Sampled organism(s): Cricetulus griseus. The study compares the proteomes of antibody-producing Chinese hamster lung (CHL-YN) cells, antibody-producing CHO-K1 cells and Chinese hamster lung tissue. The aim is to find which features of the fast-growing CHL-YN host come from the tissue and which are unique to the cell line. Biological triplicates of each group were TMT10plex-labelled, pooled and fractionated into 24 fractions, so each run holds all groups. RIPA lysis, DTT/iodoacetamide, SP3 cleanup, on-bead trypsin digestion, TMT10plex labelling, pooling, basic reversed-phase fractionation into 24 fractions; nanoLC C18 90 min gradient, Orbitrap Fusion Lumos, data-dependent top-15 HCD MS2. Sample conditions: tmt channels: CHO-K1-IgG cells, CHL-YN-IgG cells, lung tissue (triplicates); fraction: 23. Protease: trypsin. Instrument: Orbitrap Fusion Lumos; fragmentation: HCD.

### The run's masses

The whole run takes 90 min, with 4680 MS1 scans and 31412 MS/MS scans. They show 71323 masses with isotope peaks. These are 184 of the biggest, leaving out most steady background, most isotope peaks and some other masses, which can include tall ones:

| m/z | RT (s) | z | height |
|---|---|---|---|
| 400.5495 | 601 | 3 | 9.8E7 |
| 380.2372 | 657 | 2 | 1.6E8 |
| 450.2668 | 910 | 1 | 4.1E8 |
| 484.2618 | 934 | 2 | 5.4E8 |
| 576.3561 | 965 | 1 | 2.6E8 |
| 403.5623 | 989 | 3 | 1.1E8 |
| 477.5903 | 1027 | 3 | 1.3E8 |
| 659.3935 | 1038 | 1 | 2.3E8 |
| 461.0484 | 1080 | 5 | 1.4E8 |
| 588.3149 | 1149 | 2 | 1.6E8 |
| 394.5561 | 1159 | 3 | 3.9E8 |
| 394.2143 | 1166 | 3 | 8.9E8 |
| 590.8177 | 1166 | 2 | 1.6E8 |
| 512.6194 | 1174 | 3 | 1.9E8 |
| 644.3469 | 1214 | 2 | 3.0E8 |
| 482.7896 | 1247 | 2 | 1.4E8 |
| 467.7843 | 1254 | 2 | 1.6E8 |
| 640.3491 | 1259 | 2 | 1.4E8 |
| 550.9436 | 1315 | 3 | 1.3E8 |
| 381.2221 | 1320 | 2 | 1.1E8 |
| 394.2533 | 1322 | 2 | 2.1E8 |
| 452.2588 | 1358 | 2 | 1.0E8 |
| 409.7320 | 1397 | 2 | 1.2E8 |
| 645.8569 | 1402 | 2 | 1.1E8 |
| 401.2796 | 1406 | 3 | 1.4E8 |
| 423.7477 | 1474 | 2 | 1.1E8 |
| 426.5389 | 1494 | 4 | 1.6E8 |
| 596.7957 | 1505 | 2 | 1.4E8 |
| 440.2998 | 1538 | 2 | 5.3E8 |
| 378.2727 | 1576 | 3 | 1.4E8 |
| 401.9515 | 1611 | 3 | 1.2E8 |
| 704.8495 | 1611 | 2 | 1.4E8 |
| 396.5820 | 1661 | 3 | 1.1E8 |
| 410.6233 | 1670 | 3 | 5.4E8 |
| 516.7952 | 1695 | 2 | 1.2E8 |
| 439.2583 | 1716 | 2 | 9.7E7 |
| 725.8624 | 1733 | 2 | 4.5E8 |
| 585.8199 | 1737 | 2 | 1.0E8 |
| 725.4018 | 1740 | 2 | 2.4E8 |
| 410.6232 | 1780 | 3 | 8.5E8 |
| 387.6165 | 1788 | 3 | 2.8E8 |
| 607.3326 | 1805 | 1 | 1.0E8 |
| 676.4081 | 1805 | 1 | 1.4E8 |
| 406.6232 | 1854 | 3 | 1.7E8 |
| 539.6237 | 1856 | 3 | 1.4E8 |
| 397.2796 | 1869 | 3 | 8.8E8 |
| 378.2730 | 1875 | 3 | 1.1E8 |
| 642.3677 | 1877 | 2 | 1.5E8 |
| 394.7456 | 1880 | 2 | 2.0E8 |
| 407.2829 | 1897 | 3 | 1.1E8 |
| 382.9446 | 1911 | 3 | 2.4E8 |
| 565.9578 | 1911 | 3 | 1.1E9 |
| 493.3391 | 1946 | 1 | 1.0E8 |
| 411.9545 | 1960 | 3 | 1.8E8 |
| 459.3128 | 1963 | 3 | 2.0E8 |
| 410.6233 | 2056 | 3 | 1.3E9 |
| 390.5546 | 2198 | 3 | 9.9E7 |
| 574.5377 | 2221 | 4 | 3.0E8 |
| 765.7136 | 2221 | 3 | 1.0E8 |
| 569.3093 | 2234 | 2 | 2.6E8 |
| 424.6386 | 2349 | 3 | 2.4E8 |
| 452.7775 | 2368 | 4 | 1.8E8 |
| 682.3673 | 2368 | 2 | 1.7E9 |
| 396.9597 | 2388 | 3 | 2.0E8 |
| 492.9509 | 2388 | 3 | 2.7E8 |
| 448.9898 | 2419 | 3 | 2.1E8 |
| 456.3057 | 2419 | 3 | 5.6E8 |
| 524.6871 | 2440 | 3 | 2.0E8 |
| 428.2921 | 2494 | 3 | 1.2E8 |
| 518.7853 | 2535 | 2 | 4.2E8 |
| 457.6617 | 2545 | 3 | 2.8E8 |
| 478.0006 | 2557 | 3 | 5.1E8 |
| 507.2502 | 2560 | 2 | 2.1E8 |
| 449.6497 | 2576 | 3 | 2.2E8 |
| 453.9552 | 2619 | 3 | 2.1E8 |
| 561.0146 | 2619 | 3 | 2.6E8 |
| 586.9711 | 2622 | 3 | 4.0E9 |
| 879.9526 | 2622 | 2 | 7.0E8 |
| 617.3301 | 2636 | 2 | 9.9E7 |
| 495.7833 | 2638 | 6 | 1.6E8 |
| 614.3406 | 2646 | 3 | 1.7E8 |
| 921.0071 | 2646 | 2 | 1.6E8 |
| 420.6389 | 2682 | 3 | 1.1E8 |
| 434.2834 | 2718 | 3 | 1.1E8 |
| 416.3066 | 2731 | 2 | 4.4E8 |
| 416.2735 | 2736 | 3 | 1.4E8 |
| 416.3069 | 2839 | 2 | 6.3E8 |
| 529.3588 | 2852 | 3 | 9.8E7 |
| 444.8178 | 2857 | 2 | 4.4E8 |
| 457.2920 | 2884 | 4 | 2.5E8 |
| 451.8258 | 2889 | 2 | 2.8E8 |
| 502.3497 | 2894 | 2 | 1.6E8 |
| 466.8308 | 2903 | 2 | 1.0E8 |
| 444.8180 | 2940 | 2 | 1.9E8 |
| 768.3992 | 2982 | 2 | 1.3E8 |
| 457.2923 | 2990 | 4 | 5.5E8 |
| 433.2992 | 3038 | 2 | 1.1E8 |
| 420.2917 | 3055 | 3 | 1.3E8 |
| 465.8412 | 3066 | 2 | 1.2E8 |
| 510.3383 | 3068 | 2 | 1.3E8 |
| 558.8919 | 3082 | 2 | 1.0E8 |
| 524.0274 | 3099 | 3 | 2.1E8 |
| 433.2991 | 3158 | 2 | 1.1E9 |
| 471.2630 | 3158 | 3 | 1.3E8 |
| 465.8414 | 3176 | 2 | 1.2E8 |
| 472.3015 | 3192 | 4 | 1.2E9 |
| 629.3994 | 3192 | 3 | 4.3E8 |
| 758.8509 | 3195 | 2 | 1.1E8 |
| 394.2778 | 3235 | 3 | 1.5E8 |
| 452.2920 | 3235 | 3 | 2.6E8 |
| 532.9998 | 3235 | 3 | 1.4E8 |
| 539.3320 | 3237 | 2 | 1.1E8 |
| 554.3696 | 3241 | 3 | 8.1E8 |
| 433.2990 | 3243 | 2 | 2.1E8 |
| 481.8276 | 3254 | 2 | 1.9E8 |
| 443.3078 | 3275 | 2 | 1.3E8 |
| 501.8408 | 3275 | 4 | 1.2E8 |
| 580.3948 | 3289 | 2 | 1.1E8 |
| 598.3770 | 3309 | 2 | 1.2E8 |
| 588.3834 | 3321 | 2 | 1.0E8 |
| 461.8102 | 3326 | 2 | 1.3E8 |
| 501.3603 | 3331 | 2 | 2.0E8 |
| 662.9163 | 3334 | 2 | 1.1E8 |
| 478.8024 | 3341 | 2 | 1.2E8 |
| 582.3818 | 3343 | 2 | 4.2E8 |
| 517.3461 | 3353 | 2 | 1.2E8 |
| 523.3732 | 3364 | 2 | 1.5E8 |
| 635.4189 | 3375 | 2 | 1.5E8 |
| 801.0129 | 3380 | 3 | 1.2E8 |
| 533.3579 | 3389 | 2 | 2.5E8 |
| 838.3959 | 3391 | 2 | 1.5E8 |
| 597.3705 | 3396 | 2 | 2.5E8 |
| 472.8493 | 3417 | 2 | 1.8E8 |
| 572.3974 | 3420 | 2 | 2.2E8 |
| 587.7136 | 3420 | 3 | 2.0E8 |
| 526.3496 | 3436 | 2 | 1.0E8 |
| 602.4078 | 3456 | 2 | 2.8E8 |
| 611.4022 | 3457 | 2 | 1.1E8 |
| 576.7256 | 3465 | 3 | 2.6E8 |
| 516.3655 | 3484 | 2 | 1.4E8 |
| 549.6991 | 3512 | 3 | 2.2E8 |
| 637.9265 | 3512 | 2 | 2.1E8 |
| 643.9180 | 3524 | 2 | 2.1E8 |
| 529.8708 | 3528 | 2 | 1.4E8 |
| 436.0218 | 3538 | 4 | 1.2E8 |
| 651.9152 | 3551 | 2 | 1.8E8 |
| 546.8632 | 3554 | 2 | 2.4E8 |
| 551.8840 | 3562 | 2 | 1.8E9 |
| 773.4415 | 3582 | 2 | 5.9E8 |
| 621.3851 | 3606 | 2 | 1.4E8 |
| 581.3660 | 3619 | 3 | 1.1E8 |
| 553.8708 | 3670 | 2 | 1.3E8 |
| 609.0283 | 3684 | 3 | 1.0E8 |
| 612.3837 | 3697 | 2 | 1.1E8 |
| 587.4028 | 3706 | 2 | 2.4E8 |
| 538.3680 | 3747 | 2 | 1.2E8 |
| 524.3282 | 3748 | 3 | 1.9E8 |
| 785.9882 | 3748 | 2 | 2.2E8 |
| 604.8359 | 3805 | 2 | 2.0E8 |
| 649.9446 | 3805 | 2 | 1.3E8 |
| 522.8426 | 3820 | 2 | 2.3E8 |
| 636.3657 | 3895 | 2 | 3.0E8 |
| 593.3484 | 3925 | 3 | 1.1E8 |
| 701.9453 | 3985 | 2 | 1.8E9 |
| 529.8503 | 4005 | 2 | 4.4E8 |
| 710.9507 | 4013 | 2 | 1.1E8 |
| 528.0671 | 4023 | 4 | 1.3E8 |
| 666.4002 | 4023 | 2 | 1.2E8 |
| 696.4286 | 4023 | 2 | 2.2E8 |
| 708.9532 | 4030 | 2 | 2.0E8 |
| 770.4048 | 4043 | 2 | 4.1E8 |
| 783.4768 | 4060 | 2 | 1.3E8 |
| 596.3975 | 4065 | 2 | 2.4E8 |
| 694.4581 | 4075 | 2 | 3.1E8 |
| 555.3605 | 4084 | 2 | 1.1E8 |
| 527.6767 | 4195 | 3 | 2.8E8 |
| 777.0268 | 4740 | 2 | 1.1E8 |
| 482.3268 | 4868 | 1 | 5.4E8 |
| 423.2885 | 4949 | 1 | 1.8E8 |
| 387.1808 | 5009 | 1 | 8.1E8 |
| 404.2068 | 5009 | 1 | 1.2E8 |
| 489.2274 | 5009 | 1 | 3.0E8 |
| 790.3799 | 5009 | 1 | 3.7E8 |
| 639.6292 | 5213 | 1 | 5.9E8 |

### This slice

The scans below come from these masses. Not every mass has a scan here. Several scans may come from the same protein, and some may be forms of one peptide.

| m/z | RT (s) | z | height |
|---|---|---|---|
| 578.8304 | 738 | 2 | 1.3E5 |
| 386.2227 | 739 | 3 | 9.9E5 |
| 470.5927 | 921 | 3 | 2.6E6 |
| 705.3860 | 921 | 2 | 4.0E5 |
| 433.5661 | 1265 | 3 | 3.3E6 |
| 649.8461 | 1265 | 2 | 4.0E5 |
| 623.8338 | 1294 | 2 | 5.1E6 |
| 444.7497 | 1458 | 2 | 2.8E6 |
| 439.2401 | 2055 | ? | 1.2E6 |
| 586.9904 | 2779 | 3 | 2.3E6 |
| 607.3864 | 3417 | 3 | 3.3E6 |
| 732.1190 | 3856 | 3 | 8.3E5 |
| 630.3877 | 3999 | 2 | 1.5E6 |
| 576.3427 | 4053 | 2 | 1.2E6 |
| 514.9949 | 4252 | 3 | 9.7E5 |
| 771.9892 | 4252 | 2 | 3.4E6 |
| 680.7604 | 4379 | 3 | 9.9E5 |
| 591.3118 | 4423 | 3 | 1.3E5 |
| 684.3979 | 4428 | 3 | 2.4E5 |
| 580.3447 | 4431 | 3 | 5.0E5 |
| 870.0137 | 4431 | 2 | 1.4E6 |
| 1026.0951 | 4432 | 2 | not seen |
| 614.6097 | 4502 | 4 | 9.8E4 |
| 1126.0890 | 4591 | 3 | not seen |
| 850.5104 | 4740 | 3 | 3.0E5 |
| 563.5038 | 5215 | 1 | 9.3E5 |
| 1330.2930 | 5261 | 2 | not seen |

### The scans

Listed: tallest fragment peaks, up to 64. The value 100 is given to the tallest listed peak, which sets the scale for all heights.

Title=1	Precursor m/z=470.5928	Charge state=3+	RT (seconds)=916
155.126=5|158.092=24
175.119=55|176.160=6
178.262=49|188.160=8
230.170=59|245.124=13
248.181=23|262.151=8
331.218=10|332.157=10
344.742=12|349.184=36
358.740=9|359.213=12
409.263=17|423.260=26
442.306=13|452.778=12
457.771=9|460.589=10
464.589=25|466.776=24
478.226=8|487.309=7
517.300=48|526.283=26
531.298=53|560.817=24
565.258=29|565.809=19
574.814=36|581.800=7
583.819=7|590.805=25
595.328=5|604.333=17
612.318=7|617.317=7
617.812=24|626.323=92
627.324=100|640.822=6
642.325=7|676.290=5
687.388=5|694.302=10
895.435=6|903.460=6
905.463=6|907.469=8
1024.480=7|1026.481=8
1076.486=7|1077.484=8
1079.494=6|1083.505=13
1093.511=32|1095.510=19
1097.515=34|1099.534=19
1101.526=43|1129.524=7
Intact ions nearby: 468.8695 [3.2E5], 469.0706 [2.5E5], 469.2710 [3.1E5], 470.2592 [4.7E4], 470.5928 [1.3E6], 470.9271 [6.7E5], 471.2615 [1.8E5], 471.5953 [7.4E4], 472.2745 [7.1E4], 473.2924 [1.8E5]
Proposed peptide: [+229.1629]-EK[+229.1629]ESESSR [almost certain, 99%]
Protein: Monocarboxylate transporter 10 (Slc16a10, A0A061IE82)
What each peak is:
| m/z | ion |
|---|---|
| 175.119 | y1 +R |
| 262.151 | y2 +S |
| 349.184 | y3 +S |
| 478.226 | y4 +E |
| 565.258 | y5 +S |
| 694.302 | y6 +E |
| 526.283 | y7^2 +K[+229.1629] |
| 359.213 | b1 +[+229.1629]-E |
| 358.740 | b2^2 +K[+229.1629] |
| 423.260 | b3^2 +E |
| 466.776 | b4^2 +S |
| 531.298 | b5^2 +E |
| 574.814 | b6^2 +S |
| 158.092 | y1-NH3 |
| 245.124 | y2-NH3 |
| 332.157 | y3-NH3 |
| 676.290 | y6-H2O |
| 457.771 | b4-H2O^2 |
| 565.809 | b6-H2O^2 |
| 331.218 | a1 |
| 464.589 | precursor-H2O^3 |
| 230.170 | whole tag |

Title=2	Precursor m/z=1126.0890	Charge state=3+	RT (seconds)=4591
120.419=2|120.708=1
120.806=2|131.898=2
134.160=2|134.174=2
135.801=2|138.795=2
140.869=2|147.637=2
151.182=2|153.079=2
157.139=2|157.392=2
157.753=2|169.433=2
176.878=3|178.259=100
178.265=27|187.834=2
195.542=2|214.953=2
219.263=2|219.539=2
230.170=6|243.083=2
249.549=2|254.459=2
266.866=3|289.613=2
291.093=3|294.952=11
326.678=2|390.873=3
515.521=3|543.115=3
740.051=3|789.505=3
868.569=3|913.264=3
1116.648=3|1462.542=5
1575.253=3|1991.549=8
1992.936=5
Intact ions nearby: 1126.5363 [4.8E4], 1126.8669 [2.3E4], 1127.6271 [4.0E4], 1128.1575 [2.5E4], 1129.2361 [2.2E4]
Proposed peptide: unassigned

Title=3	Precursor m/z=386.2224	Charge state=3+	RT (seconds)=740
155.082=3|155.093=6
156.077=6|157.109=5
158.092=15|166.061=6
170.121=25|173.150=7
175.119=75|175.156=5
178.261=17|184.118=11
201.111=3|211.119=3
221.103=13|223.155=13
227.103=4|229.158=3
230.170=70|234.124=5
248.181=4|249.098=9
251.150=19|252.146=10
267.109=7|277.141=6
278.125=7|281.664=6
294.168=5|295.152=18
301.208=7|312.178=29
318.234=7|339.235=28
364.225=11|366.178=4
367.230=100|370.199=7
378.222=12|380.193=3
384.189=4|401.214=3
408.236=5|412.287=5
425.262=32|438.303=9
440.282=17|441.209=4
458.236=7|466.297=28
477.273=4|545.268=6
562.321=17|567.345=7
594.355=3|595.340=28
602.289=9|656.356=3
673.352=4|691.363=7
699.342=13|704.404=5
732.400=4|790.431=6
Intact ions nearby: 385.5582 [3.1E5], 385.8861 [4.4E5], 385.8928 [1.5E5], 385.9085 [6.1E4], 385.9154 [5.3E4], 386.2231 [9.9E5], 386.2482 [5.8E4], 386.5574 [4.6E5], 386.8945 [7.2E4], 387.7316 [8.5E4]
Proposed peptide: [+229.1629]-HVEHLHR [almost certain, 99%]
Protein: Cullin-2 (Cul2, G3HT32)
What each peak is:
| m/z | ion |
|---|---|
| 175.119 | y1 +R |
| 312.178 | y2 +H |
| 425.262 | y3 +L |
| 562.321 | y4 +H |
| 281.664 | y4^2 |
| 691.363 | y5 +E |
| 790.431 | y6 +V |
| 367.230 | b1 +[+229.1629]-H |
| 184.118 | b1^2 |
| 466.297 | b2 +V |
| 595.340 | b3 +E |
| 732.400 | b4 +H |
| 157.109 | y1-H2O |
| 158.092 | y1-NH3 |
| 294.168 | y2-H2O |
| 295.152 | y2-NH3 |
| 408.236 | y3-NH3 |
| 673.352 | y5-H2O |
| 339.235 | a1 |
| 438.303 | a2 |
| 567.345 | a3 |
| 704.404 | a4 |
| 223.155 | int(HL-CO) |
| 249.098 | int(EH-H2O) |
| 251.150 | int(HL) |
| 267.109 | int(EH) |
| 366.178 | int(VEH) |
| 380.193 | int(EHL) |
| 230.170 | whole tag |
Probable second peptide in the scan: [+229.1629]-ARPGSGPER (3+), giving y3 401.214, y4 458.236, y5 545.268, y6 602.289, y7 699.342

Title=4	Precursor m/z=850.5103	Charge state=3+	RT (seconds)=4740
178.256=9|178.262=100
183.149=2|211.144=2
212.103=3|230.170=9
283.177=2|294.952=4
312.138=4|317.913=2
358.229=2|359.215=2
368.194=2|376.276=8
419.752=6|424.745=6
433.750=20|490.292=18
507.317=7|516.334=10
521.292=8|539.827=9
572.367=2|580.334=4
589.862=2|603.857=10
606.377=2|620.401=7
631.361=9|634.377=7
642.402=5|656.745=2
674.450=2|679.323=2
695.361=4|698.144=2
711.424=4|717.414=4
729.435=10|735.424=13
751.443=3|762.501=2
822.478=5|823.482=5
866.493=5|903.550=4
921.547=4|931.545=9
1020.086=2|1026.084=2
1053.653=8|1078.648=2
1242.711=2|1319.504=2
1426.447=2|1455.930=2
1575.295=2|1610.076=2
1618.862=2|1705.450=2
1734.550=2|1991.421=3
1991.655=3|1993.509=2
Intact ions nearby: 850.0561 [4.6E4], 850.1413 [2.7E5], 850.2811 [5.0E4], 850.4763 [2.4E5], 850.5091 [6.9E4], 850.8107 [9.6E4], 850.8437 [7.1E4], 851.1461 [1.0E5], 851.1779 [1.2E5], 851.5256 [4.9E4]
Proposed peptide: [+229.1629]-EVLASHLVQLIPILVN[+0.9840]GM[+15.9949]K[+229.1629] [highly likely, 90%]
Protein: a variant or close relative of Transportin-1 (H671_2g5755, A0A061IFX0)
What each peak is:
| m/z | ion |
|---|---|
| 376.276 | y1 +K[+229.1629] |
| 580.334 | y3 +GM[+15.9949] |
| 695.361 | y4 +N[+0.9840] |
| 359.215 | b1 +[+229.1629]-E |
| 642.402 | b4 +VLA |
| 729.435 | b5 +S |
| 866.493 | b6 +H |
| 433.750 | b6^2 |
| 490.292 | b7^2 +L |
| 1078.648 | b8 +V |
| 539.827 | b8^2 |
| 603.857 | b9^2 +Q |
| 516.334 | y3-CH4SO |
| 631.361 | y4-CH4SO |
| 1053.653 | y8-CH4SO |
| 711.424 | b5-H2O |
| 424.745 | b6-H2O^2 |
| 230.170 | whole tag |

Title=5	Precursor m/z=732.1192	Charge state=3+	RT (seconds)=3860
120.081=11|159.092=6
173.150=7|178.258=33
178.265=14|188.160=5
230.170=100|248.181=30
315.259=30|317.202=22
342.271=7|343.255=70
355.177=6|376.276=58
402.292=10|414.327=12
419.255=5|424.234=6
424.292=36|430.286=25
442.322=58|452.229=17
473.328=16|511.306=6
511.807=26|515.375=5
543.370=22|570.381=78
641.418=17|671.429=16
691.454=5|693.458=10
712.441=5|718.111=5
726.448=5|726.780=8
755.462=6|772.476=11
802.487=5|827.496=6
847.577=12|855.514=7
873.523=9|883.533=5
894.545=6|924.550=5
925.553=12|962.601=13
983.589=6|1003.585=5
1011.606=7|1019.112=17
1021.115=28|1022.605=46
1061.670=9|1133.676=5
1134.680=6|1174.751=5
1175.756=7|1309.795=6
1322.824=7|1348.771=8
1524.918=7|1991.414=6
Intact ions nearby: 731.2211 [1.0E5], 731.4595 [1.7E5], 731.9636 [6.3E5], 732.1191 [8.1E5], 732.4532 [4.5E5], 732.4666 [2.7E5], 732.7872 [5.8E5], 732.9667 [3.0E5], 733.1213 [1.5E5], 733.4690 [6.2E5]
Proposed peptide: [+229.1629]-SLLQTTFLVDNK[+229.1629]K[+229.1629] [almost certain, 99%]
Protein: N-alpha-acetyltransferase 35, NatC auxiliary subunit (H671_3g10408, A0A061I6Y5)
What each peak is:
| m/z | ion |
|---|---|
| 376.276 | y1 +K[+229.1629] |
| 847.577 | y3 +NK[+229.1629] |
| 424.292 | y3^2 |
| 962.601 | y4 +D |
| 1061.670 | y5 +V |
| 1174.751 | y6 +L |
| 317.202 | b1 +[+229.1629]-S |
| 430.286 | b2 +L |
| 543.370 | b3 +L |
| 671.429 | b4 +Q |
| 772.476 | b5 +T |
| 873.523 | b6 +T |
| 1133.676 | b8 +FL |
| 855.514 | b6-H2O |
| 402.292 | a2 |
| 515.375 | a3 |
| 726.448 | precursor-NH3^3 |
| 120.081 | immonium F |
| 230.170 | whole tag |
| 726.780 | precursor-NH3^3 M+1 |
| 1134.680 | b8 M+1 |
| 1175.756 | y6 M+1 |
Probable second peptide in the scan: [+229.1629]-IVPPWAPPK[+229.1629] (2+), giving b2 442.322, y2 473.328, y3 570.381, y4 641.418, y5 827.496, y6 924.550

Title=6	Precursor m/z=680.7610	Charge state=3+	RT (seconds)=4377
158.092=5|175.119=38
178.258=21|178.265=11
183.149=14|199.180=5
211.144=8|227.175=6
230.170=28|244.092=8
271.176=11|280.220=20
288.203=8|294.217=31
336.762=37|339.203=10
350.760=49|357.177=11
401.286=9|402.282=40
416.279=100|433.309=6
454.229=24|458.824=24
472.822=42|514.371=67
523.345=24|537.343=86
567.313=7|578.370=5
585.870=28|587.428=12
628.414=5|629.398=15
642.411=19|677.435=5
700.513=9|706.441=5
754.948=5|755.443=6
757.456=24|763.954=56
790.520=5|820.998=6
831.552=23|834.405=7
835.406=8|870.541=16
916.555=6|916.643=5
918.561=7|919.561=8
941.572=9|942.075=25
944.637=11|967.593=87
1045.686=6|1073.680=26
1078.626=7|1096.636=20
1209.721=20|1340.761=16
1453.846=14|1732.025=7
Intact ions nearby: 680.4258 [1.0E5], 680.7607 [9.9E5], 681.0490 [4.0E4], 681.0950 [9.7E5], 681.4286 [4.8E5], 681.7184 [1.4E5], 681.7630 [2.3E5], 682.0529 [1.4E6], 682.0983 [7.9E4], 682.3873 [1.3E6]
Proposed peptide: [+229.1629]-K[+229.1629]LMIEPLQDILIR [almost certain, 99%]
Protein: Cullin-2 (Cul2, G3HT32)
What each peak is:
| m/z | ion |
|---|---|
| 175.119 | y1 +R |
| 288.203 | y2 +I |
| 401.286 | y3 +L |
| 514.371 | y4 +I |
| 629.398 | y5 +D |
| 757.456 | y6 +Q |
| 870.541 | y7 +L |
| 967.593 | y8 +P |
| 1096.636 | y9 +E |
| 1209.721 | y10 +I |
| 1340.761 | y11 +M |
| 1453.846 | y12 +L |
| 587.428 | b1 +[+229.1629]-K[+229.1629] |
| 294.217 | b1^2 |
| 700.513 | b2 +L |
| 350.760 | b2^2 |
| 831.552 | b3 +M |
| 416.279 | b3^2 |
| 944.637 | b4 +I |
| 472.822 | b4^2 |
| 1073.680 | b5 +E |
| 537.343 | b5^2 |
| 585.870 | b6^2 +P |
| 642.411 | b7^2 +L |
| 706.441 | b8^2 +Q |
| 763.954 | b9^2 +D |
| 158.092 | y1-NH3 |
| 271.176 | y2-NH3 |
| 1078.626 | y9-H2O |
| 754.948 | b9-H2O^2 |
| 755.443 | b9-NH3^2 |
| 916.643 | a4 |
| 1045.686 | a5 |
| 183.149 | int(PL-CO) |
| 199.180 | int(IL-CO) |
| 211.144 | int(PL) |
| 227.175 | int(IL) |
| 244.092 | int(QD) |
| 339.203 | int(PLQ) |
| 357.177 | int(LQD) |
| 454.229 | int(PLQD) |
| 567.313 | int(PLQDI) |
| 230.170 | whole tag |

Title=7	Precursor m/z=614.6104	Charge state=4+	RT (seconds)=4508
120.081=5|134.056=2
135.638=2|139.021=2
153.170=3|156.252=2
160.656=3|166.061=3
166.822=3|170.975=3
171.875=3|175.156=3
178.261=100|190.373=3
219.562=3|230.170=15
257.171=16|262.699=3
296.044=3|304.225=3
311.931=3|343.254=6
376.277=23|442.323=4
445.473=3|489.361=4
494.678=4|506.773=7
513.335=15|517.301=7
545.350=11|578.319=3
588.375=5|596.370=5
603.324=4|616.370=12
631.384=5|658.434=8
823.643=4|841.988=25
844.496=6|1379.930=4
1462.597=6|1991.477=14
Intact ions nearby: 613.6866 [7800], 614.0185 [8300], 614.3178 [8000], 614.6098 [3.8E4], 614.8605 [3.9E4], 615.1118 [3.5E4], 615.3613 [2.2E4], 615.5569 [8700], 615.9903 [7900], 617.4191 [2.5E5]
Proposed peptide: [+229.1629]-LTTLADLFRPPIDLM[+15.9949]HK[+229.1629] [highly likely, 90%]
Protein: UBX domain-containing protein 7 (Ubxn7, A0A8C2MX41)
What each peak is:
| m/z | ion |
|---|---|
| 376.277 | y1 +K[+229.1629] |
| 513.335 | y2 +H |
| 257.171 | y2^2 |
| 343.254 | b1 +[+229.1629]-L |
| 545.350 | b3 +TT |
| 658.434 | b4 +L |
| 844.496 | b6 +AD |
| 841.988 | b13^2 |
| 596.370 | y3-CH4SO |
| 120.081 | immonium F |
| 230.170 | whole tag |

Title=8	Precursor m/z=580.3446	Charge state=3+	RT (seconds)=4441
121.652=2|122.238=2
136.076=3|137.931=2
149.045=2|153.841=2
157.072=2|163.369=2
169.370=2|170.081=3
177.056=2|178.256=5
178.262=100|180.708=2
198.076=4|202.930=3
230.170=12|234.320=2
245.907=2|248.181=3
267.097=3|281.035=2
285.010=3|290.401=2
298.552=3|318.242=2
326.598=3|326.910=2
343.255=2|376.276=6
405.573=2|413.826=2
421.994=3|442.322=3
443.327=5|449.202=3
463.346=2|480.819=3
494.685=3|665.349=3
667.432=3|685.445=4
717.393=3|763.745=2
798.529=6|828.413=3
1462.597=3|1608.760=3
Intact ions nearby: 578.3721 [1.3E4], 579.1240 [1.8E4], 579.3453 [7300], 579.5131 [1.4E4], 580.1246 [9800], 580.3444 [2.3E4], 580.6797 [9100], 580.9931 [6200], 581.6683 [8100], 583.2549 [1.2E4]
Proposed peptide: [+229.1629]-LLTQLLYC[+57.0215]EK[+229.1629] [highly likely, 90%]
Protein: histidine--tRNA ligase (Hars2, A0A8C2LW71)
What each peak is:
| m/z | ion |
|---|---|
| 376.276 | y1 +K[+229.1629] |
| 665.349 | y3 +C[+57.0215]E |
| 828.413 | y4 +Y |
| 343.255 | b1 +[+229.1629]-L |
| 685.445 | b4 +LTQ |
| 798.529 | b5 +L |
| 667.432 | b4-H2O |
| 136.076 | immonium Y |
| 230.170 | whole tag |

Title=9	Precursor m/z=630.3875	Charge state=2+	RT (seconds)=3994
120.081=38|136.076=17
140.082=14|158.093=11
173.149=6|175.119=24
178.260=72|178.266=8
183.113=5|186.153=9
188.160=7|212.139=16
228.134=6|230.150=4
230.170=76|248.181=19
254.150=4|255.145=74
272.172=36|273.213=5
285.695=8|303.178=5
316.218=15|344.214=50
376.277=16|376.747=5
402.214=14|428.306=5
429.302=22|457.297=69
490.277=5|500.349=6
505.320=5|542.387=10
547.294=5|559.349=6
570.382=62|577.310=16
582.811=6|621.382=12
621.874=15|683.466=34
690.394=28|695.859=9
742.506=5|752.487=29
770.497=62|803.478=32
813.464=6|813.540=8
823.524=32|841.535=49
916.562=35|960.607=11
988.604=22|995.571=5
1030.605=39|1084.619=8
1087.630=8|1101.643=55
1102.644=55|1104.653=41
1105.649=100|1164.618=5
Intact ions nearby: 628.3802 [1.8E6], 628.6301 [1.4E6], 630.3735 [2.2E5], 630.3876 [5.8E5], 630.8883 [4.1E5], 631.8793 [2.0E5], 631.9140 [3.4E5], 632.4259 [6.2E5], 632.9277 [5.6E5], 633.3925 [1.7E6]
Proposed peptide: [+229.1629]-NLILSAFPR [almost certain, 99%]
Protein: CCR4-NOT transcription complex subunit 1 isoform 1 (H671_3g9300, A0A061I9G1)
What each peak is:
| m/z | ion |
|---|---|
| 175.119 | y1 +R |
| 272.172 | y2 +P |
| 490.277 | y4 +AF |
| 577.310 | y5 +S |
| 690.394 | y6 +L |
| 803.478 | y7 +I |
| 916.562 | y8 +L |
| 344.214 | b1 +[+229.1629]-N |
| 457.297 | b2 +L |
| 570.382 | b3 +I |
| 683.466 | b4 +L |
| 770.497 | b5 +S |
| 841.535 | b6 +A |
| 988.604 | b7 +F |
| 158.093 | y1-NH3 |
| 255.145 | y2-NH3 |
| 402.214 | y3-NH3 |
| 752.487 | b5-H2O |
| 823.524 | b6-H2O |
| 316.218 | a1 |
| 429.302 | a2 |
| 542.387 | a3 |
| 742.506 | a5 |
| 813.540 | a6 |
| 960.607 | a7 |
| 621.382 | precursor-H2O^2 |
| 621.874 | precursor-NH3^2 |
| 120.081 | immonium F |
| 230.170 | whole tag |

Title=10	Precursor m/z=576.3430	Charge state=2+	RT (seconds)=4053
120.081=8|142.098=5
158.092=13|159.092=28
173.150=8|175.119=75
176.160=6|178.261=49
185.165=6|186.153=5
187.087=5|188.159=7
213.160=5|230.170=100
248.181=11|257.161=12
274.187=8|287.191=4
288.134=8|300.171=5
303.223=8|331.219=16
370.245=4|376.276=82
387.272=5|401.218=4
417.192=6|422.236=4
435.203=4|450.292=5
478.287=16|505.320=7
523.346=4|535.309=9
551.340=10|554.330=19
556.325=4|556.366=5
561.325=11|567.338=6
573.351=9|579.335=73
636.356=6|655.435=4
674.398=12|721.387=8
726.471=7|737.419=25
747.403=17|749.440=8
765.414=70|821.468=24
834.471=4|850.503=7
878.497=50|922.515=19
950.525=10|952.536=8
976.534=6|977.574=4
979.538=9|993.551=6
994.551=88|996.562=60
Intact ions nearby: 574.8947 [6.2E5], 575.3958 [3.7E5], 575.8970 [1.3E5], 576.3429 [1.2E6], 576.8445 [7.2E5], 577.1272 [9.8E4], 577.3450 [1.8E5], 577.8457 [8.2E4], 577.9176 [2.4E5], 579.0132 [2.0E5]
Proposed peptide: [+229.1629]-TFTWLVR [almost certain, 99%]
Protein: Unconventional myosin-Ic (Myo1c, A0A8C2M4C8)
What each peak is:
| m/z | ion |
|---|---|
| 175.119 | y1 +R |
| 274.187 | y2 +V |
| 387.272 | y3 +L |
| 573.351 | y4 +W |
| 674.398 | y5 +T |
| 821.468 | y6 +F |
| 331.219 | b1 +[+229.1629]-T |
| 478.287 | b2 +F |
| 579.335 | b3 +T |
| 765.414 | b4 +W |
| 878.497 | b5 +L |
| 977.574 | b6 +V |
| 158.092 | y1-NH3 |
| 257.161 | y2-NH3 |
| 370.245 | y3-NH3 |
| 556.325 | y4-NH3 |
| 561.325 | b3-H2O |
| 747.403 | b4-H2O |
| 303.223 | a1 |
| 450.292 | a2 |
| 551.340 | a3 |
| 737.419 | a4 |
| 850.503 | a5 |
| 567.338 | precursor-H2O^2 |
| 185.165 | int(LV-CO) |
| 213.160 | int(LV) |
| 288.134 | int(TW) |
| 300.171 | int(WL) |
| 401.218 | int(TWL) |
| 417.192 | int(FTW-H2O) |
| 435.203 | int(FTW) |
| 120.081 | immonium F |
| 159.092 | immonium W |
| 230.170 | whole tag |

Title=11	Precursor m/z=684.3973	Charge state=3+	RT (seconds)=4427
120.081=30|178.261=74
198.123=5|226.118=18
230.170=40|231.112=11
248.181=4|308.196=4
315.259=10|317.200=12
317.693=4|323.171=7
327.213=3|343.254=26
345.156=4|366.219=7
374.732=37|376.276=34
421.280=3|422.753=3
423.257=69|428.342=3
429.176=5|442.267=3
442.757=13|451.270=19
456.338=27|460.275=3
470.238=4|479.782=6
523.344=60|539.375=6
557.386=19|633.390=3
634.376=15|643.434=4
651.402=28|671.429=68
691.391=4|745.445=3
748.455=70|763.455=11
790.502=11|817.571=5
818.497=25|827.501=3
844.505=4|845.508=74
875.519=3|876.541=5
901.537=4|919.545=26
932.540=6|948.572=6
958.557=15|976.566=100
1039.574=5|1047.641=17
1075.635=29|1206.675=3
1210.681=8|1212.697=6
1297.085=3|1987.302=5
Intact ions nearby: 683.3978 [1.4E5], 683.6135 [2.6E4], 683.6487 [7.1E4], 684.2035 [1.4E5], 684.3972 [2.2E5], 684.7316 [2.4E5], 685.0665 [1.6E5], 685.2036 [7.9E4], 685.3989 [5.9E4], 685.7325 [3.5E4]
Proposed peptide: [+229.1629]-ILTNFTGVMPPQFK[+229.1629] [almost certain, 99%]
Protein: CCR4-NOT transcription complex subunit 1 isoform 1 (H671_3g9300, A0A061I9G1)
What each peak is:
| m/z | ion |
|---|---|
| 376.276 | y1 +K[+229.1629] |
| 523.344 | y2 +F |
| 651.402 | y3 +Q |
| 748.455 | y4 +P |
| 374.732 | y4^2 |
| 845.508 | y5 +P |
| 423.257 | y5^2 |
| 343.254 | b1 +[+229.1629]-I |
| 456.338 | b2 +L |
| 557.386 | b3 +T |
| 671.429 | b4 +N |
| 818.497 | b5 +F |
| 919.545 | b6 +T |
| 976.566 | b7 +G |
| 1075.635 | b8 +V |
| 1206.675 | b9 +M |
| 633.390 | y3-H2O |
| 634.376 | y3-NH3 |
| 317.693 | y3-NH3^2 |
| 366.219 | y4-NH3^2 |
| 539.375 | b3-H2O |
| 901.537 | b6-H2O |
| 958.557 | b7-H2O |
| 315.259 | a1 |
| 428.342 | a2 |
| 643.434 | a4 |
| 790.502 | a5 |
| 948.572 | a7 |
| 1047.641 | a8 |
| 198.123 | int(PQ-CO) |
| 226.118 | int(PQ) |
| 323.171 | int(PPQ) |
| 470.238 | int(PPQF) |
| 120.081 | immonium F |
| 230.170 | whole tag |

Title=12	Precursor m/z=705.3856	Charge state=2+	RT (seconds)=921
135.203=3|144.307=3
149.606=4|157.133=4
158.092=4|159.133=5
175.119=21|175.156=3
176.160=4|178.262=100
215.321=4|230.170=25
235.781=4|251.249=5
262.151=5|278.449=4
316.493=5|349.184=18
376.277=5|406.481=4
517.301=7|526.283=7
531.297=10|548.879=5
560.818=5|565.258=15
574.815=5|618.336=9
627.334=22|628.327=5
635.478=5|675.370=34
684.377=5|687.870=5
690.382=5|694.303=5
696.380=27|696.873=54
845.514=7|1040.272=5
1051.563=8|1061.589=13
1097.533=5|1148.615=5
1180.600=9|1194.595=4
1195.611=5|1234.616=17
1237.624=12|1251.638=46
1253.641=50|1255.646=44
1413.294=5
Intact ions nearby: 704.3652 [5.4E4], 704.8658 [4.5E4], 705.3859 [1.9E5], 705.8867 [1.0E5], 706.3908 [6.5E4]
The same neutral mass as scan 1, in a different charge state and at about the same time. Shared peaks include scan 1's b5^2, b6^2, y1, y2, y3, y5, y6 and y7^2.
Proposed peptide: [+229.1629]-EK[+229.1629]ESESSR [almost certain, 99%]
Protein: Monocarboxylate transporter 10 (Slc16a10, A0A061IE82)
What each peak is:
| m/z | ion |
|---|---|
| 175.119 | y1 +R |
| 262.151 | y2 +S |
| 349.184 | y3 +S |
| 565.258 | y5 +SE |
| 694.303 | y6 +E |
| 1051.563 | y7 +K[+229.1629] |
| 526.283 | y7^2 |
| 845.514 | b3 +[+229.1629]-EK[+229.1629]E |
| 1061.589 | b5 +SE |
| 531.297 | b5^2 |
| 1148.615 | b6 +S |
| 574.815 | b6^2 |
| 618.336 | b7^2 +S |
| 158.092 | y1-NH3 |
| 696.380 | precursor-H2O^2 |
| 696.873 | precursor-NH3^2 |
| 230.170 | whole tag |

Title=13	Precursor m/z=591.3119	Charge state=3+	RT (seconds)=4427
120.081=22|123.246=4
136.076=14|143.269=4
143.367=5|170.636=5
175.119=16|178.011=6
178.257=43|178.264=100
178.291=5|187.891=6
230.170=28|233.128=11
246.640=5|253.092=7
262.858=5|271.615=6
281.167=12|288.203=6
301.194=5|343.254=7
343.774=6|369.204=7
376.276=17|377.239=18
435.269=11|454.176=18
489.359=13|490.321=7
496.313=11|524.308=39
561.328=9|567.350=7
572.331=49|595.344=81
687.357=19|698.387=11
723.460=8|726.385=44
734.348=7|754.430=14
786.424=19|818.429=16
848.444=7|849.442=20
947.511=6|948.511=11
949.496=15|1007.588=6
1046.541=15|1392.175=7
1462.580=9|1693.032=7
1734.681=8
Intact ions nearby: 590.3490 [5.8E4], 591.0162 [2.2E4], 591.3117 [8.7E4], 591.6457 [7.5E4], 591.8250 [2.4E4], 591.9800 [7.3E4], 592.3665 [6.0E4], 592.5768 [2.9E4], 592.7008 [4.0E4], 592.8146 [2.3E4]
Proposed peptide: [+229.1629]-FFAMPYVDHFIR [almost certain, 99%]
Protein: Large ribosomal subunit protein uL29m (Mrpl47, A0A061IPD4)
What each peak is:
| m/z | ion |
|---|---|
| 175.119 | y1 +R |
| 288.203 | y2 +I |
| 435.269 | y3 +F |
| 572.331 | y4 +H |
| 687.357 | y5 +D |
| 786.424 | y6 +V |
| 949.496 | y7 +Y |
| 1046.541 | y8 +P |
| 377.239 | b1 +[+229.1629]-F |
| 524.308 | b2 +F |
| 595.344 | b3 +A |
| 726.385 | b4 +M |
| 496.313 | a2 |
| 567.350 | a3 |
| 698.387 | a4 |
| 253.092 | int(DH) |
| 120.081 | immonium F |
| 136.076 | immonium Y |
| 230.170 | whole tag |

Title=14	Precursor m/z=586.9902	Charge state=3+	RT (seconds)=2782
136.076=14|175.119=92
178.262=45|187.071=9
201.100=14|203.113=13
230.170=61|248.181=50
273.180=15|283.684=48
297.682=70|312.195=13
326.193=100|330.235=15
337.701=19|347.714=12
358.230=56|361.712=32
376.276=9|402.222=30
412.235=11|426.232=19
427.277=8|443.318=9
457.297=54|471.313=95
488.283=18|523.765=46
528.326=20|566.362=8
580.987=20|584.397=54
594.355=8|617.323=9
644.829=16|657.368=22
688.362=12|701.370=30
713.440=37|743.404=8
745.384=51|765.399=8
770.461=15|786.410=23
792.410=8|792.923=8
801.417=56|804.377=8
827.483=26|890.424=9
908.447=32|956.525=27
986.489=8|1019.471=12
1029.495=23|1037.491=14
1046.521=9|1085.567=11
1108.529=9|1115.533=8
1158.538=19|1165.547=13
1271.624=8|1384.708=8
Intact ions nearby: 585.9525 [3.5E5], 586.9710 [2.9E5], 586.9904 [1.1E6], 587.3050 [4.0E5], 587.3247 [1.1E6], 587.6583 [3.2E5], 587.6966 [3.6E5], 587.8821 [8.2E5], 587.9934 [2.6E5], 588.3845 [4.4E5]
Proposed peptide: [+229.1629]-QLLEGGEEETLRR [almost certain, 99%]
Protein: Unconventional myosin-Ic (Myo1c, A0A8C2M4C8)
What each peak is:
| m/z | ion |
|---|---|
| 175.119 | y1 +R |
| 273.180 | y4^2 +TLR |
| 337.701 | y5^2 +E |
| 402.222 | y6^2 +E |
| 1046.521 | y9 +GGE |
| 523.765 | y9^2 |
| 644.829 | y11^2 +LE |
| 701.370 | y12^2 +L |
| 358.230 | b1 +[+229.1629]-Q |
| 471.313 | b2 +L |
| 584.397 | b3 +L |
| 713.440 | b4 +E |
| 770.461 | b5 +G |
| 827.483 | b6 +G |
| 956.525 | b7 +E |
| 1085.567 | b8 +E |
| 792.923 | b12^2 |
| 427.277 | y3-NH3 |
| 528.326 | y4-NH3 |
| 657.368 | y5-NH3 |
| 786.410 | y6-NH3 |
| 1029.495 | y9-NH3 |
| 1158.538 | y10-NH3 |
| 1271.624 | y11-NH3 |
| 1384.708 | y12-NH3 |
| 330.235 | a1 |
| 443.318 | a2 |
| 580.987 | precursor-H2O^3 |
| 187.071 | int(EG) |
| 230.170 | whole tag |

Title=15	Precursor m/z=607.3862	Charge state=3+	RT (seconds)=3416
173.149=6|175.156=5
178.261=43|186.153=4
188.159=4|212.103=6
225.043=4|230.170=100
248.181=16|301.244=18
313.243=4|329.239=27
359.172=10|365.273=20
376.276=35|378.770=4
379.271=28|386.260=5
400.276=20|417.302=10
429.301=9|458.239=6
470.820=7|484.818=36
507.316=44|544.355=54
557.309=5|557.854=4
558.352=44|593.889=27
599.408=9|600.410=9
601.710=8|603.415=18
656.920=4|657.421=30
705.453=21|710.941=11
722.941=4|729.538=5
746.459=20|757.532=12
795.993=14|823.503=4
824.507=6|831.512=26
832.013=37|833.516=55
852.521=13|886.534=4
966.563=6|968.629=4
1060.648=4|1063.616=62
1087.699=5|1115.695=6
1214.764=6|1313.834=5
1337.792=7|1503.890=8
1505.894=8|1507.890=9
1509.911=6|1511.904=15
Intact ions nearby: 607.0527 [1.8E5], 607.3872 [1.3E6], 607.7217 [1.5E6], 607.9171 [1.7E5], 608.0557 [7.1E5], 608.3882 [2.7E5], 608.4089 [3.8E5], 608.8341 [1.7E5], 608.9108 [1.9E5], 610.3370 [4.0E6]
Proposed peptide: [+229.1629]-VAK[+229.1629]PNFVVMK[+229.1629] [almost certain, 99%]
Protein: N-alpha-acetyltransferase 35, NatC auxiliary subunit (H671_3g10408, A0A061I6Y5)
What each peak is:
| m/z | ion |
|---|---|
| 376.276 | y1 +K[+229.1629] |
| 507.316 | y2 +M |
| 705.453 | y4 +VV |
| 852.521 | y5 +F |
| 966.563 | y6 +N |
| 1063.616 | y7 +P |
| 710.941 | y8^2 +K[+229.1629] |
| 746.459 | y9^2 +A |
| 329.239 | b1 +[+229.1629]-V |
| 400.276 | b2 +A |
| 757.532 | b3 +K[+229.1629] |
| 379.271 | b3^2 |
| 968.629 | b5 +PN |
| 484.818 | b5^2 |
| 1115.695 | b6 +F |
| 558.352 | b6^2 |
| 1214.764 | b7 +V |
| 1313.834 | b8 +V |
| 657.421 | b8^2 |
| 722.941 | b9^2 +M |
| 301.244 | a1 |
| 729.538 | a3 |
| 1087.699 | a6 |
| 601.710 | precursor-NH3^3 |
| 212.103 | int(PN) |
| 359.172 | int(PNF) |
| 429.301 | int(AK[+229.1629]) |
| 458.239 | int(PNFV) |
| 557.309 | int(PNFVV) |
| 230.170 | whole tag |

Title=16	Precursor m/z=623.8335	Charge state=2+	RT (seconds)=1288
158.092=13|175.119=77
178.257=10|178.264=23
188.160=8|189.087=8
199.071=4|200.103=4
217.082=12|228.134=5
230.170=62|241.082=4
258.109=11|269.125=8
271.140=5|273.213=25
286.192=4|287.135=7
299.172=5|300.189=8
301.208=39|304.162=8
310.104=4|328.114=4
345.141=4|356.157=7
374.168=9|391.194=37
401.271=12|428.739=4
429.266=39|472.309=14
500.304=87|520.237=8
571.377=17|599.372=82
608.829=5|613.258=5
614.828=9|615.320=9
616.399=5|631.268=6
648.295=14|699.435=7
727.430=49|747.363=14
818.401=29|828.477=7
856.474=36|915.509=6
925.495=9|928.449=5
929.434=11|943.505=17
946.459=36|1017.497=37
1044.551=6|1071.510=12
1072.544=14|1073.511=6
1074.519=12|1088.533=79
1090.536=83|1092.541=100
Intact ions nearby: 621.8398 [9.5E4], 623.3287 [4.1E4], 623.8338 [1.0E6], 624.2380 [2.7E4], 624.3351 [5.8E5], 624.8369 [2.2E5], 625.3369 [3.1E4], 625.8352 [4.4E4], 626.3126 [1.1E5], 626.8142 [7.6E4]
Proposed peptide: [+229.1629]-AQAVQESER [almost certain, 99%]
Protein: a variant or close relative of Pleckstrin homology-like domain family B member 1 (Phldb1, A0A8C2N012)
What each peak is:
| m/z | ion |
|---|---|
| 175.119 | y1 +R |
| 304.162 | y2 +E |
| 391.194 | y3 +S |
| 520.237 | y4 +E |
| 648.295 | y5 +Q |
| 747.363 | y6 +V |
| 818.401 | y7 +A |
| 946.459 | y8 +Q |
| 301.208 | b1 +[+229.1629]-A |
| 429.266 | b2 +Q |
| 500.304 | b3 +A |
| 599.372 | b4 +V |
| 727.430 | b5 +Q |
| 856.474 | b6 +E |
| 943.505 | b7 +S |
| 1072.544 | b8 +E |
| 158.092 | y1-NH3 |
| 287.135 | y2-NH3 |
| 374.168 | y3-NH3 |
| 631.268 | y5-NH3 |
| 928.449 | y8-H2O |
| 929.434 | y8-NH3 |
| 925.495 | b7-H2O |
| 273.213 | a1 |
| 401.271 | a2 |
| 472.309 | a3 |
| 571.377 | a4 |
| 699.435 | a5 |
| 828.477 | a6 |
| 915.509 | a7 |
| 1044.551 | a8 |
| 614.828 | precursor-H2O^2 |
| 615.320 | precursor-NH3^2 |
| 189.087 | int(ES-CO) |
| 199.071 | int(ES-H2O) |
| 200.103 | int(QA) |
| 217.082 | int(ES) |
| 228.134 | int(VQ) |
| 258.109 | int(QE) |
| 299.172 | int(QAV) |
| 345.141 | int(QES) |
| 230.170 | whole tag |

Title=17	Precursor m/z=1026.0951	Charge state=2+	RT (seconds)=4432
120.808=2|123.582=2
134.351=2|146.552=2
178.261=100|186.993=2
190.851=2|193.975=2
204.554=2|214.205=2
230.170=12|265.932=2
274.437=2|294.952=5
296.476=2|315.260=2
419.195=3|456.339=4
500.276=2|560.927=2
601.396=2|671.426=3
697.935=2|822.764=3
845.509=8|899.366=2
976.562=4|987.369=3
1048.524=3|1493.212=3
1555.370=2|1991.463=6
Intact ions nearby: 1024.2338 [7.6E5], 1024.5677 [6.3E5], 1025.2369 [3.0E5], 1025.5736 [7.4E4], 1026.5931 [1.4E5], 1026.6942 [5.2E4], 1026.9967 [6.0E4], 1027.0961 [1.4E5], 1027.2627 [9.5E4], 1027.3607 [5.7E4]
The same neutral mass as scan 11, at another charge and at about the same time. Shared peaks include that scan's b2, b4, b7 and y5.
Proposed peptide: [+229.1629]-ILTNFTGVMPPQFK[+229.1629] [highly likely, 90%]
Protein: CCR4-NOT transcription complex subunit 1 isoform 1 (H671_3g9300, A0A061I9G1)
What each peak is:
| m/z | ion |
|---|---|
| 845.509 | y5 |
| 456.339 | b2 +[+229.1629]-IL |
| 671.426 | b4 +TN |
| 976.562 | b7 +FTG |
| 315.260 | a1 |
| 230.170 | whole tag |

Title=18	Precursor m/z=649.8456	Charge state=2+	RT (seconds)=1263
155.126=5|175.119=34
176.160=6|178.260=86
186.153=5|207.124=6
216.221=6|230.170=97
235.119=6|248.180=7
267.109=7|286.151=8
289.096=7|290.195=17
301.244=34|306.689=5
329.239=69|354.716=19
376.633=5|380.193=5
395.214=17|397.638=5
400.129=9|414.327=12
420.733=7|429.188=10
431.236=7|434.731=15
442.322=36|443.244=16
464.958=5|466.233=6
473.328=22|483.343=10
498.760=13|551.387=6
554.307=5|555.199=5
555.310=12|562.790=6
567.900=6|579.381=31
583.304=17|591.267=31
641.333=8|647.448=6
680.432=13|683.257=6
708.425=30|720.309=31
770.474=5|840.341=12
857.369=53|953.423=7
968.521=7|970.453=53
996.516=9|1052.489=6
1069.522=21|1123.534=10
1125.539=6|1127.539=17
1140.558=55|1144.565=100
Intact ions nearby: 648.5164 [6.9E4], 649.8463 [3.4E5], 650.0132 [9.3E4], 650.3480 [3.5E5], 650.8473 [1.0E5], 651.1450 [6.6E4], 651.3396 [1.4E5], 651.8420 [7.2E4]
Proposed peptide: [+229.1629]-VIHEC[+57.0215]QQR [almost certain, 99%]
Protein: Cullin-2 (Cul2, G3HT32)
What each peak is:
| m/z | ion |
|---|---|
| 175.119 | y1 +R |
| 431.236 | y3 +QQ |
| 591.267 | y4 +C[+57.0215] |
| 720.309 | y5 +E |
| 857.369 | y6 +H |
| 429.188 | y6^2 |
| 970.453 | y7 +I |
| 329.239 | b1 +[+229.1629]-V |
| 442.322 | b2 +I |
| 579.381 | b3 +H |
| 708.425 | b4 +E |
| 354.716 | b4^2 |
| 434.731 | b5^2 +C[+57.0215] |
| 996.516 | b6 +Q |
| 498.760 | b6^2 |
| 562.790 | b7^2 +Q |
| 286.151 | y2-NH3 |
| 840.341 | y6-NH3 |
| 953.423 | y7-NH3 |
| 301.244 | a1 |
| 414.327 | a2 |
| 551.387 | a3 |
| 680.432 | a4 |
| 968.521 | a6 |
| 641.333 | precursor-NH3^2 |
| 267.109 | int(HE) |
| 289.096 | int(C[+57.0215]Q) |
| 380.193 | int(IHE) |
| 555.199 | int(HEC[+57.0215]Q) |
| 230.170 | whole tag |

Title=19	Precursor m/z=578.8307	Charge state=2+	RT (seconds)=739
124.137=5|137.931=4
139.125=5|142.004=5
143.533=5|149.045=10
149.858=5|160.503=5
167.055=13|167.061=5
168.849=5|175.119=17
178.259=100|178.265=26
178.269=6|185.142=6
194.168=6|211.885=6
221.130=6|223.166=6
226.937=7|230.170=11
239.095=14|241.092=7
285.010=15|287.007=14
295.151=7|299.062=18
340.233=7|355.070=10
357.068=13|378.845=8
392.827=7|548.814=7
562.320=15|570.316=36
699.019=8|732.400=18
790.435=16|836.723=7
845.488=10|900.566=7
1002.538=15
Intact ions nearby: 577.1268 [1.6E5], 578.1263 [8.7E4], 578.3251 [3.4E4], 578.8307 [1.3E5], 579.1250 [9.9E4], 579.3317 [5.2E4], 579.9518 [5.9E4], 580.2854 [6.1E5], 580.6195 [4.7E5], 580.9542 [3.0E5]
Same neutral mass as scan 3, at another charge and at about the same time. Recurring here: that scan's b4, y1, y4 and y6.
Proposed peptide: [+229.1629]-HVEHLHR [highly likely, 95%]
Protein: Cullin-2 (Cul2, G3HT32)
What each peak is:
| m/z | ion |
|---|---|
| 175.119 | y1 +R |
| 562.320 | y4 +HLH |
| 790.435 | y6 +VE |
| 732.400 | b4 |
| 845.488 | b5 +L |
| 295.151 | y2-NH3 |
| 570.316 | precursor-NH3^2 |
| 230.170 | whole tag |

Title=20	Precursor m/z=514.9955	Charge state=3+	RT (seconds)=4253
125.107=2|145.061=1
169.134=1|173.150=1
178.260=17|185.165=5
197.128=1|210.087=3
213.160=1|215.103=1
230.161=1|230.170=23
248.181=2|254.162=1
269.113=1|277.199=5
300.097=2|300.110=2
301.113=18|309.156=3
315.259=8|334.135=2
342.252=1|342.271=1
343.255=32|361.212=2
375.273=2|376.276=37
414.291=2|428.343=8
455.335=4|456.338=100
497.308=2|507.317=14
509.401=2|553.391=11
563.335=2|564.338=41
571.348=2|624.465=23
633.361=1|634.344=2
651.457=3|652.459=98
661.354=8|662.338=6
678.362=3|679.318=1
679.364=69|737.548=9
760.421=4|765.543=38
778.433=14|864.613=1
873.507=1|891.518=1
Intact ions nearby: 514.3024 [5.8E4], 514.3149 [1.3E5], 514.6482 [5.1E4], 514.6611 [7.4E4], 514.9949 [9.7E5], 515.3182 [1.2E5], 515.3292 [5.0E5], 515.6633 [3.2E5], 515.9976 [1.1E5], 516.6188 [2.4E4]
Proposed peptide: [+229.1629]-LIPVLVN[+0.9840]GMK[+229.1629] [almost certain, 99%]
Protein: Transportin-1 (H671_2g5755, A0A061IFX0)
What each peak is:
| m/z | ion |
|---|---|
| 376.276 | y1 +K[+229.1629] |
| 507.317 | y2 +M |
| 254.162 | y2^2 |
| 564.338 | y3 +G |
| 679.364 | y4 +N[+0.9840] |
| 778.433 | y5 +V |
| 891.518 | y6 +L |
| 343.255 | b1 +[+229.1629]-L |
| 456.338 | b2 +I |
| 553.391 | b3 +P |
| 652.459 | b4 +V |
| 765.543 | b5 +L |
| 864.613 | b6 +V |
| 661.354 | y4-H2O |
| 662.338 | y4-NH3 |
| 315.259 | a1 |
| 428.343 | a2 |
| 624.465 | a4 |
| 737.548 | a5 |
| 169.134 | int(PV-CO) |
| 185.165 | int(VL-CO) |
| 197.128 | int(PV) |
| 213.160 | int(VL) |
| 215.103 | int(VN[+0.9840]) |
| 230.170 | whole tag |

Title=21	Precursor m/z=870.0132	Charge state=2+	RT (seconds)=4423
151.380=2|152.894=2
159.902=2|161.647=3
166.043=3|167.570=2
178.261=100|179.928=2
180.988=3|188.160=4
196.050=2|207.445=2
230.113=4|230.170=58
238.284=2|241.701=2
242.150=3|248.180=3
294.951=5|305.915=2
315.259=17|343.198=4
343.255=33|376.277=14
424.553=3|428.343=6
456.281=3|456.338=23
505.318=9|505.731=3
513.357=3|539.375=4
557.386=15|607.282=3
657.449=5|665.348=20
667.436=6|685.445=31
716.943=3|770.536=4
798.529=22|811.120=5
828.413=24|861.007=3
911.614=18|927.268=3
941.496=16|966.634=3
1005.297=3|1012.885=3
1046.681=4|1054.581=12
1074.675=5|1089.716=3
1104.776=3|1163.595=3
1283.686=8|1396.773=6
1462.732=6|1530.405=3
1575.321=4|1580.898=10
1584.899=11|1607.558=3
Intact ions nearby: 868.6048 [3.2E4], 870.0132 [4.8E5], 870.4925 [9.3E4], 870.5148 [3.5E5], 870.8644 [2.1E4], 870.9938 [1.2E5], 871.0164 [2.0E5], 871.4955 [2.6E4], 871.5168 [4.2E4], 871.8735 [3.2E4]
The same neutral mass as scan 8, in a different charge state and at about the same time. Recurring here: that scan's b1, b4, b5, y1, y3 and y4.
Proposed peptide: [+229.1629]-LLTQLLYC[+57.0215]EK[+229.1629] [almost certain, 99%]
Protein: histidine--tRNA ligase (Hars2, A0A8C2LW71)
What each peak is:
| m/z | ion |
|---|---|
| 376.277 | y1 +K[+229.1629] |
| 505.318 | y2 +E |
| 665.348 | y3 +C[+57.0215] |
| 828.413 | y4 +Y |
| 941.496 | y5 +L |
| 1054.581 | y6 +L |
| 1283.686 | y8 +TQ |
| 1396.773 | y9 +L |
| 343.255 | b1 +[+229.1629]-L |
| 456.338 | b2 +L |
| 557.386 | b3 +T |
| 685.445 | b4 +Q |
| 798.529 | b5 +L |
| 911.614 | b6 +L |
| 1074.675 | b7 +Y |
| 539.375 | b3-H2O |
| 667.436 | b4-H2O |
| 315.259 | a1 |
| 428.343 | a2 |
| 657.449 | a4 |
| 770.536 | a5 |
| 1046.681 | a7 |
| 861.007 | precursor-H2O^2 |
| 230.113 | int(TQ) |
| 242.150 | int(QL) |
| 343.198 | int(LTQ) |
| 456.281 | int(LTQL) |
| 230.170 | whole tag |

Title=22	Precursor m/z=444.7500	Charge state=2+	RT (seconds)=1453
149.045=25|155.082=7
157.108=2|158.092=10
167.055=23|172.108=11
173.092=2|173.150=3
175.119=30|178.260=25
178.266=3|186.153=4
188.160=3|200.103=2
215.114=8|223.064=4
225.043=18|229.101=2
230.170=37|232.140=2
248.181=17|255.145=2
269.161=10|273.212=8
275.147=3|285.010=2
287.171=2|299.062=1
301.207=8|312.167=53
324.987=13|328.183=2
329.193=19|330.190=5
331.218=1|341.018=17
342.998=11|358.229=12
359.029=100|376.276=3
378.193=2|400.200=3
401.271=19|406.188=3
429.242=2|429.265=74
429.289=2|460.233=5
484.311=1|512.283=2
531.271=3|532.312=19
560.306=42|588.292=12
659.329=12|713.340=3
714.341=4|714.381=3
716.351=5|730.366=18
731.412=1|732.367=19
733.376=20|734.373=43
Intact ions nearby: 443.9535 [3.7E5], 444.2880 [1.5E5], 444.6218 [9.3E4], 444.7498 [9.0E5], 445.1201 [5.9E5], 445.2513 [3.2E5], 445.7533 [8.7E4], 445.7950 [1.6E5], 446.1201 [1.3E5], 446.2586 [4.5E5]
Proposed peptide: [+229.1629]-AGAMPGR [almost certain, 99%]
Protein: U3 small nucleolar RNA-associated protein 18 homolog (Utp18, A0A9J7JTS5)
What each peak is:
| m/z | ion |
|---|---|
| 175.119 | y1 +R |
| 232.140 | y2 +G |
| 329.193 | y3 +P |
| 460.233 | y4 +M |
| 531.271 | y5 +A |
| 588.292 | y6 +G |
| 301.207 | b1 +[+229.1629]-A |
| 358.229 | b2 +G |
| 429.265 | b3 +A |
| 560.306 | b4 +M |
| 714.381 | b6 +PG |
| 157.108 | y1-H2O |
| 158.092 | y1-NH3 |
| 215.114 | y2-NH3 |
| 312.167 | y3-NH3 |
| 273.212 | a1 |
| 401.271 | a3 |
| 532.312 | a4 |
| 230.170 | whole tag |

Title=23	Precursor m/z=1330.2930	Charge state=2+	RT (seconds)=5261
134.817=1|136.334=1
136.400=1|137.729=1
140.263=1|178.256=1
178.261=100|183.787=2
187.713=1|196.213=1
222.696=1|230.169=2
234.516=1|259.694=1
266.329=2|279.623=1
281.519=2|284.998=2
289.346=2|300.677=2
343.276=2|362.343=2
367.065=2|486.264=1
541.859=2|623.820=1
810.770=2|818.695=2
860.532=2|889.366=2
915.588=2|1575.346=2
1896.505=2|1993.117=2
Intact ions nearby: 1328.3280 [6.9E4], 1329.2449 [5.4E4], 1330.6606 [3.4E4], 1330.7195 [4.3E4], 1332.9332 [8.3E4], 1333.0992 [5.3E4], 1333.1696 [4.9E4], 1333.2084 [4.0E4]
Proposed peptide: no peptide assigned

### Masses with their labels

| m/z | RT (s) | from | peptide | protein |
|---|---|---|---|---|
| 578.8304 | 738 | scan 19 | [+229.1629]-HVEHLHR | Cul2 |
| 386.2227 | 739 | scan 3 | [+229.1629]-HVEHLHR | Cul2 |
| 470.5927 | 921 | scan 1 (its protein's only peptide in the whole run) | [+229.1629]-EK[+229.1629]ESESSR | Slc16a10 (rests on one peptide) |
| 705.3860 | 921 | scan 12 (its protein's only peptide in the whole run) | [+229.1629]-EK[+229.1629]ESESSR | Slc16a10 (rests on one peptide) |
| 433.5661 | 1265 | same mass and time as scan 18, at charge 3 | [+229.1629]-VIHEC[+57.0215]QQR | Cul2 |
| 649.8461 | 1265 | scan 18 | [+229.1629]-VIHEC[+57.0215]QQR | Cul2 |
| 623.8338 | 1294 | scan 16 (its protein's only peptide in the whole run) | [+229.1629]-AQAVQESER | a variant or close relative of Phldb1 (rests on one peptide) |
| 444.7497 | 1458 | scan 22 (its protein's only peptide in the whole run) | [+229.1629]-AGAMPGR | Utp18 (rests on one peptide) |
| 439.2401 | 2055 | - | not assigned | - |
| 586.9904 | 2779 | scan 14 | [+229.1629]-QLLEGGEEETLRR | Myo1c |
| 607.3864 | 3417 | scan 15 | [+229.1629]-VAK[+229.1629]PNFVVMK[+229.1629] | N-alpha-acetyltransferase 35, NatC auxiliary subunit (A0A061I6Y5) |
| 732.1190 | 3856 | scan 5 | [+229.1629]-SLLQTTFLVDNK[+229.1629]K[+229.1629] | N-alpha-acetyltransferase 35, NatC auxiliary subunit (A0A061I6Y5) |
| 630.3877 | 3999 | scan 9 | [+229.1629]-NLILSAFPR | CCR4-NOT transcription complex subunit 1 isoform 1 (A0A061I9G1) |
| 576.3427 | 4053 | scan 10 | [+229.1629]-TFTWLVR | Myo1c |
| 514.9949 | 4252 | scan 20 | [+229.1629]-LIPVLVN[+0.9840]GMK[+229.1629] | Transportin-1 (A0A061IFX0) |
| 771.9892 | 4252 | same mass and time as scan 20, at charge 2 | [+229.1629]-LIPVLVN[+0.9840]GMK[+229.1629] | Transportin-1 (A0A061IFX0) |
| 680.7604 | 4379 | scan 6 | [+229.1629]-K[+229.1629]LMIEPLQDILIR | Cul2 |
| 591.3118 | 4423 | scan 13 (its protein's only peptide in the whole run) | [+229.1629]-FFAMPYVDHFIR | Mrpl47 (rests on one peptide) |
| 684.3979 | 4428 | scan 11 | [+229.1629]-ILTNFTGVMPPQFK[+229.1629] | CCR4-NOT transcription complex subunit 1 isoform 1 (A0A061I9G1) |
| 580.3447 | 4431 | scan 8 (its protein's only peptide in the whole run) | [+229.1629]-LLTQLLYC[+57.0215]EK[+229.1629] | Hars2 (rests on one peptide) |
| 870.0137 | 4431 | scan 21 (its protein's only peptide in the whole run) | [+229.1629]-LLTQLLYC[+57.0215]EK[+229.1629] | Hars2 (rests on one peptide) |
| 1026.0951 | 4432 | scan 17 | [+229.1629]-ILTNFTGVMPPQFK[+229.1629] | CCR4-NOT transcription complex subunit 1 isoform 1 (A0A061I9G1) |
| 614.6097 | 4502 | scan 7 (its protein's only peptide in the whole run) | [+229.1629]-LTTLADLFRPPIDLM[+15.9949]HK[+229.1629] | Ubxn7 (rests on one peptide) |
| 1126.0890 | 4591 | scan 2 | not assigned | - |
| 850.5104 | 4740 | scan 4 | [+229.1629]-EVLASHLVQLIPILVN[+0.9840]GM[+15.9949]K[+229.1629] | a variant or close relative of Transportin-1 (A0A061IFX0) |
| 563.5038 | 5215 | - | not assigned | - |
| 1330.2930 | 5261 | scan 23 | not assigned | - |

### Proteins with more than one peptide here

- Scans 3, 6, 18 and 19: 3 peptides of Cullin-2 (Cul2, G3HT32). These scans cover residues 68-74, 149-161 and 262-269 of its 745 residues.
- Scans 4 and 20: 2 peptides of Transportin-1 (H671_2g5755, A0A061IFX0) or of its close relatives.
- Scans 5 and 15: 2 peptides of N-alpha-acetyltransferase 35, NatC auxiliary subunit (H671_3g10408, A0A061I6Y5). These scans cover residues 401-413 and 718-727 of its 757 residues.
- Scans 9, 11 and 17: 2 peptides of CCR4-NOT transcription complex subunit 1 isoform 1 (H671_3g9300, A0A061I9G1). These scans cover residues 2130-2138 and 2164-2177 of its 2423 residues.
- Scans 10 and 14: 2 peptides of Unconventional myosin-Ic (Myo1c, A0A8C2M4C8). These scans cover residues 242-254 and 389-395 of its 1063 residues.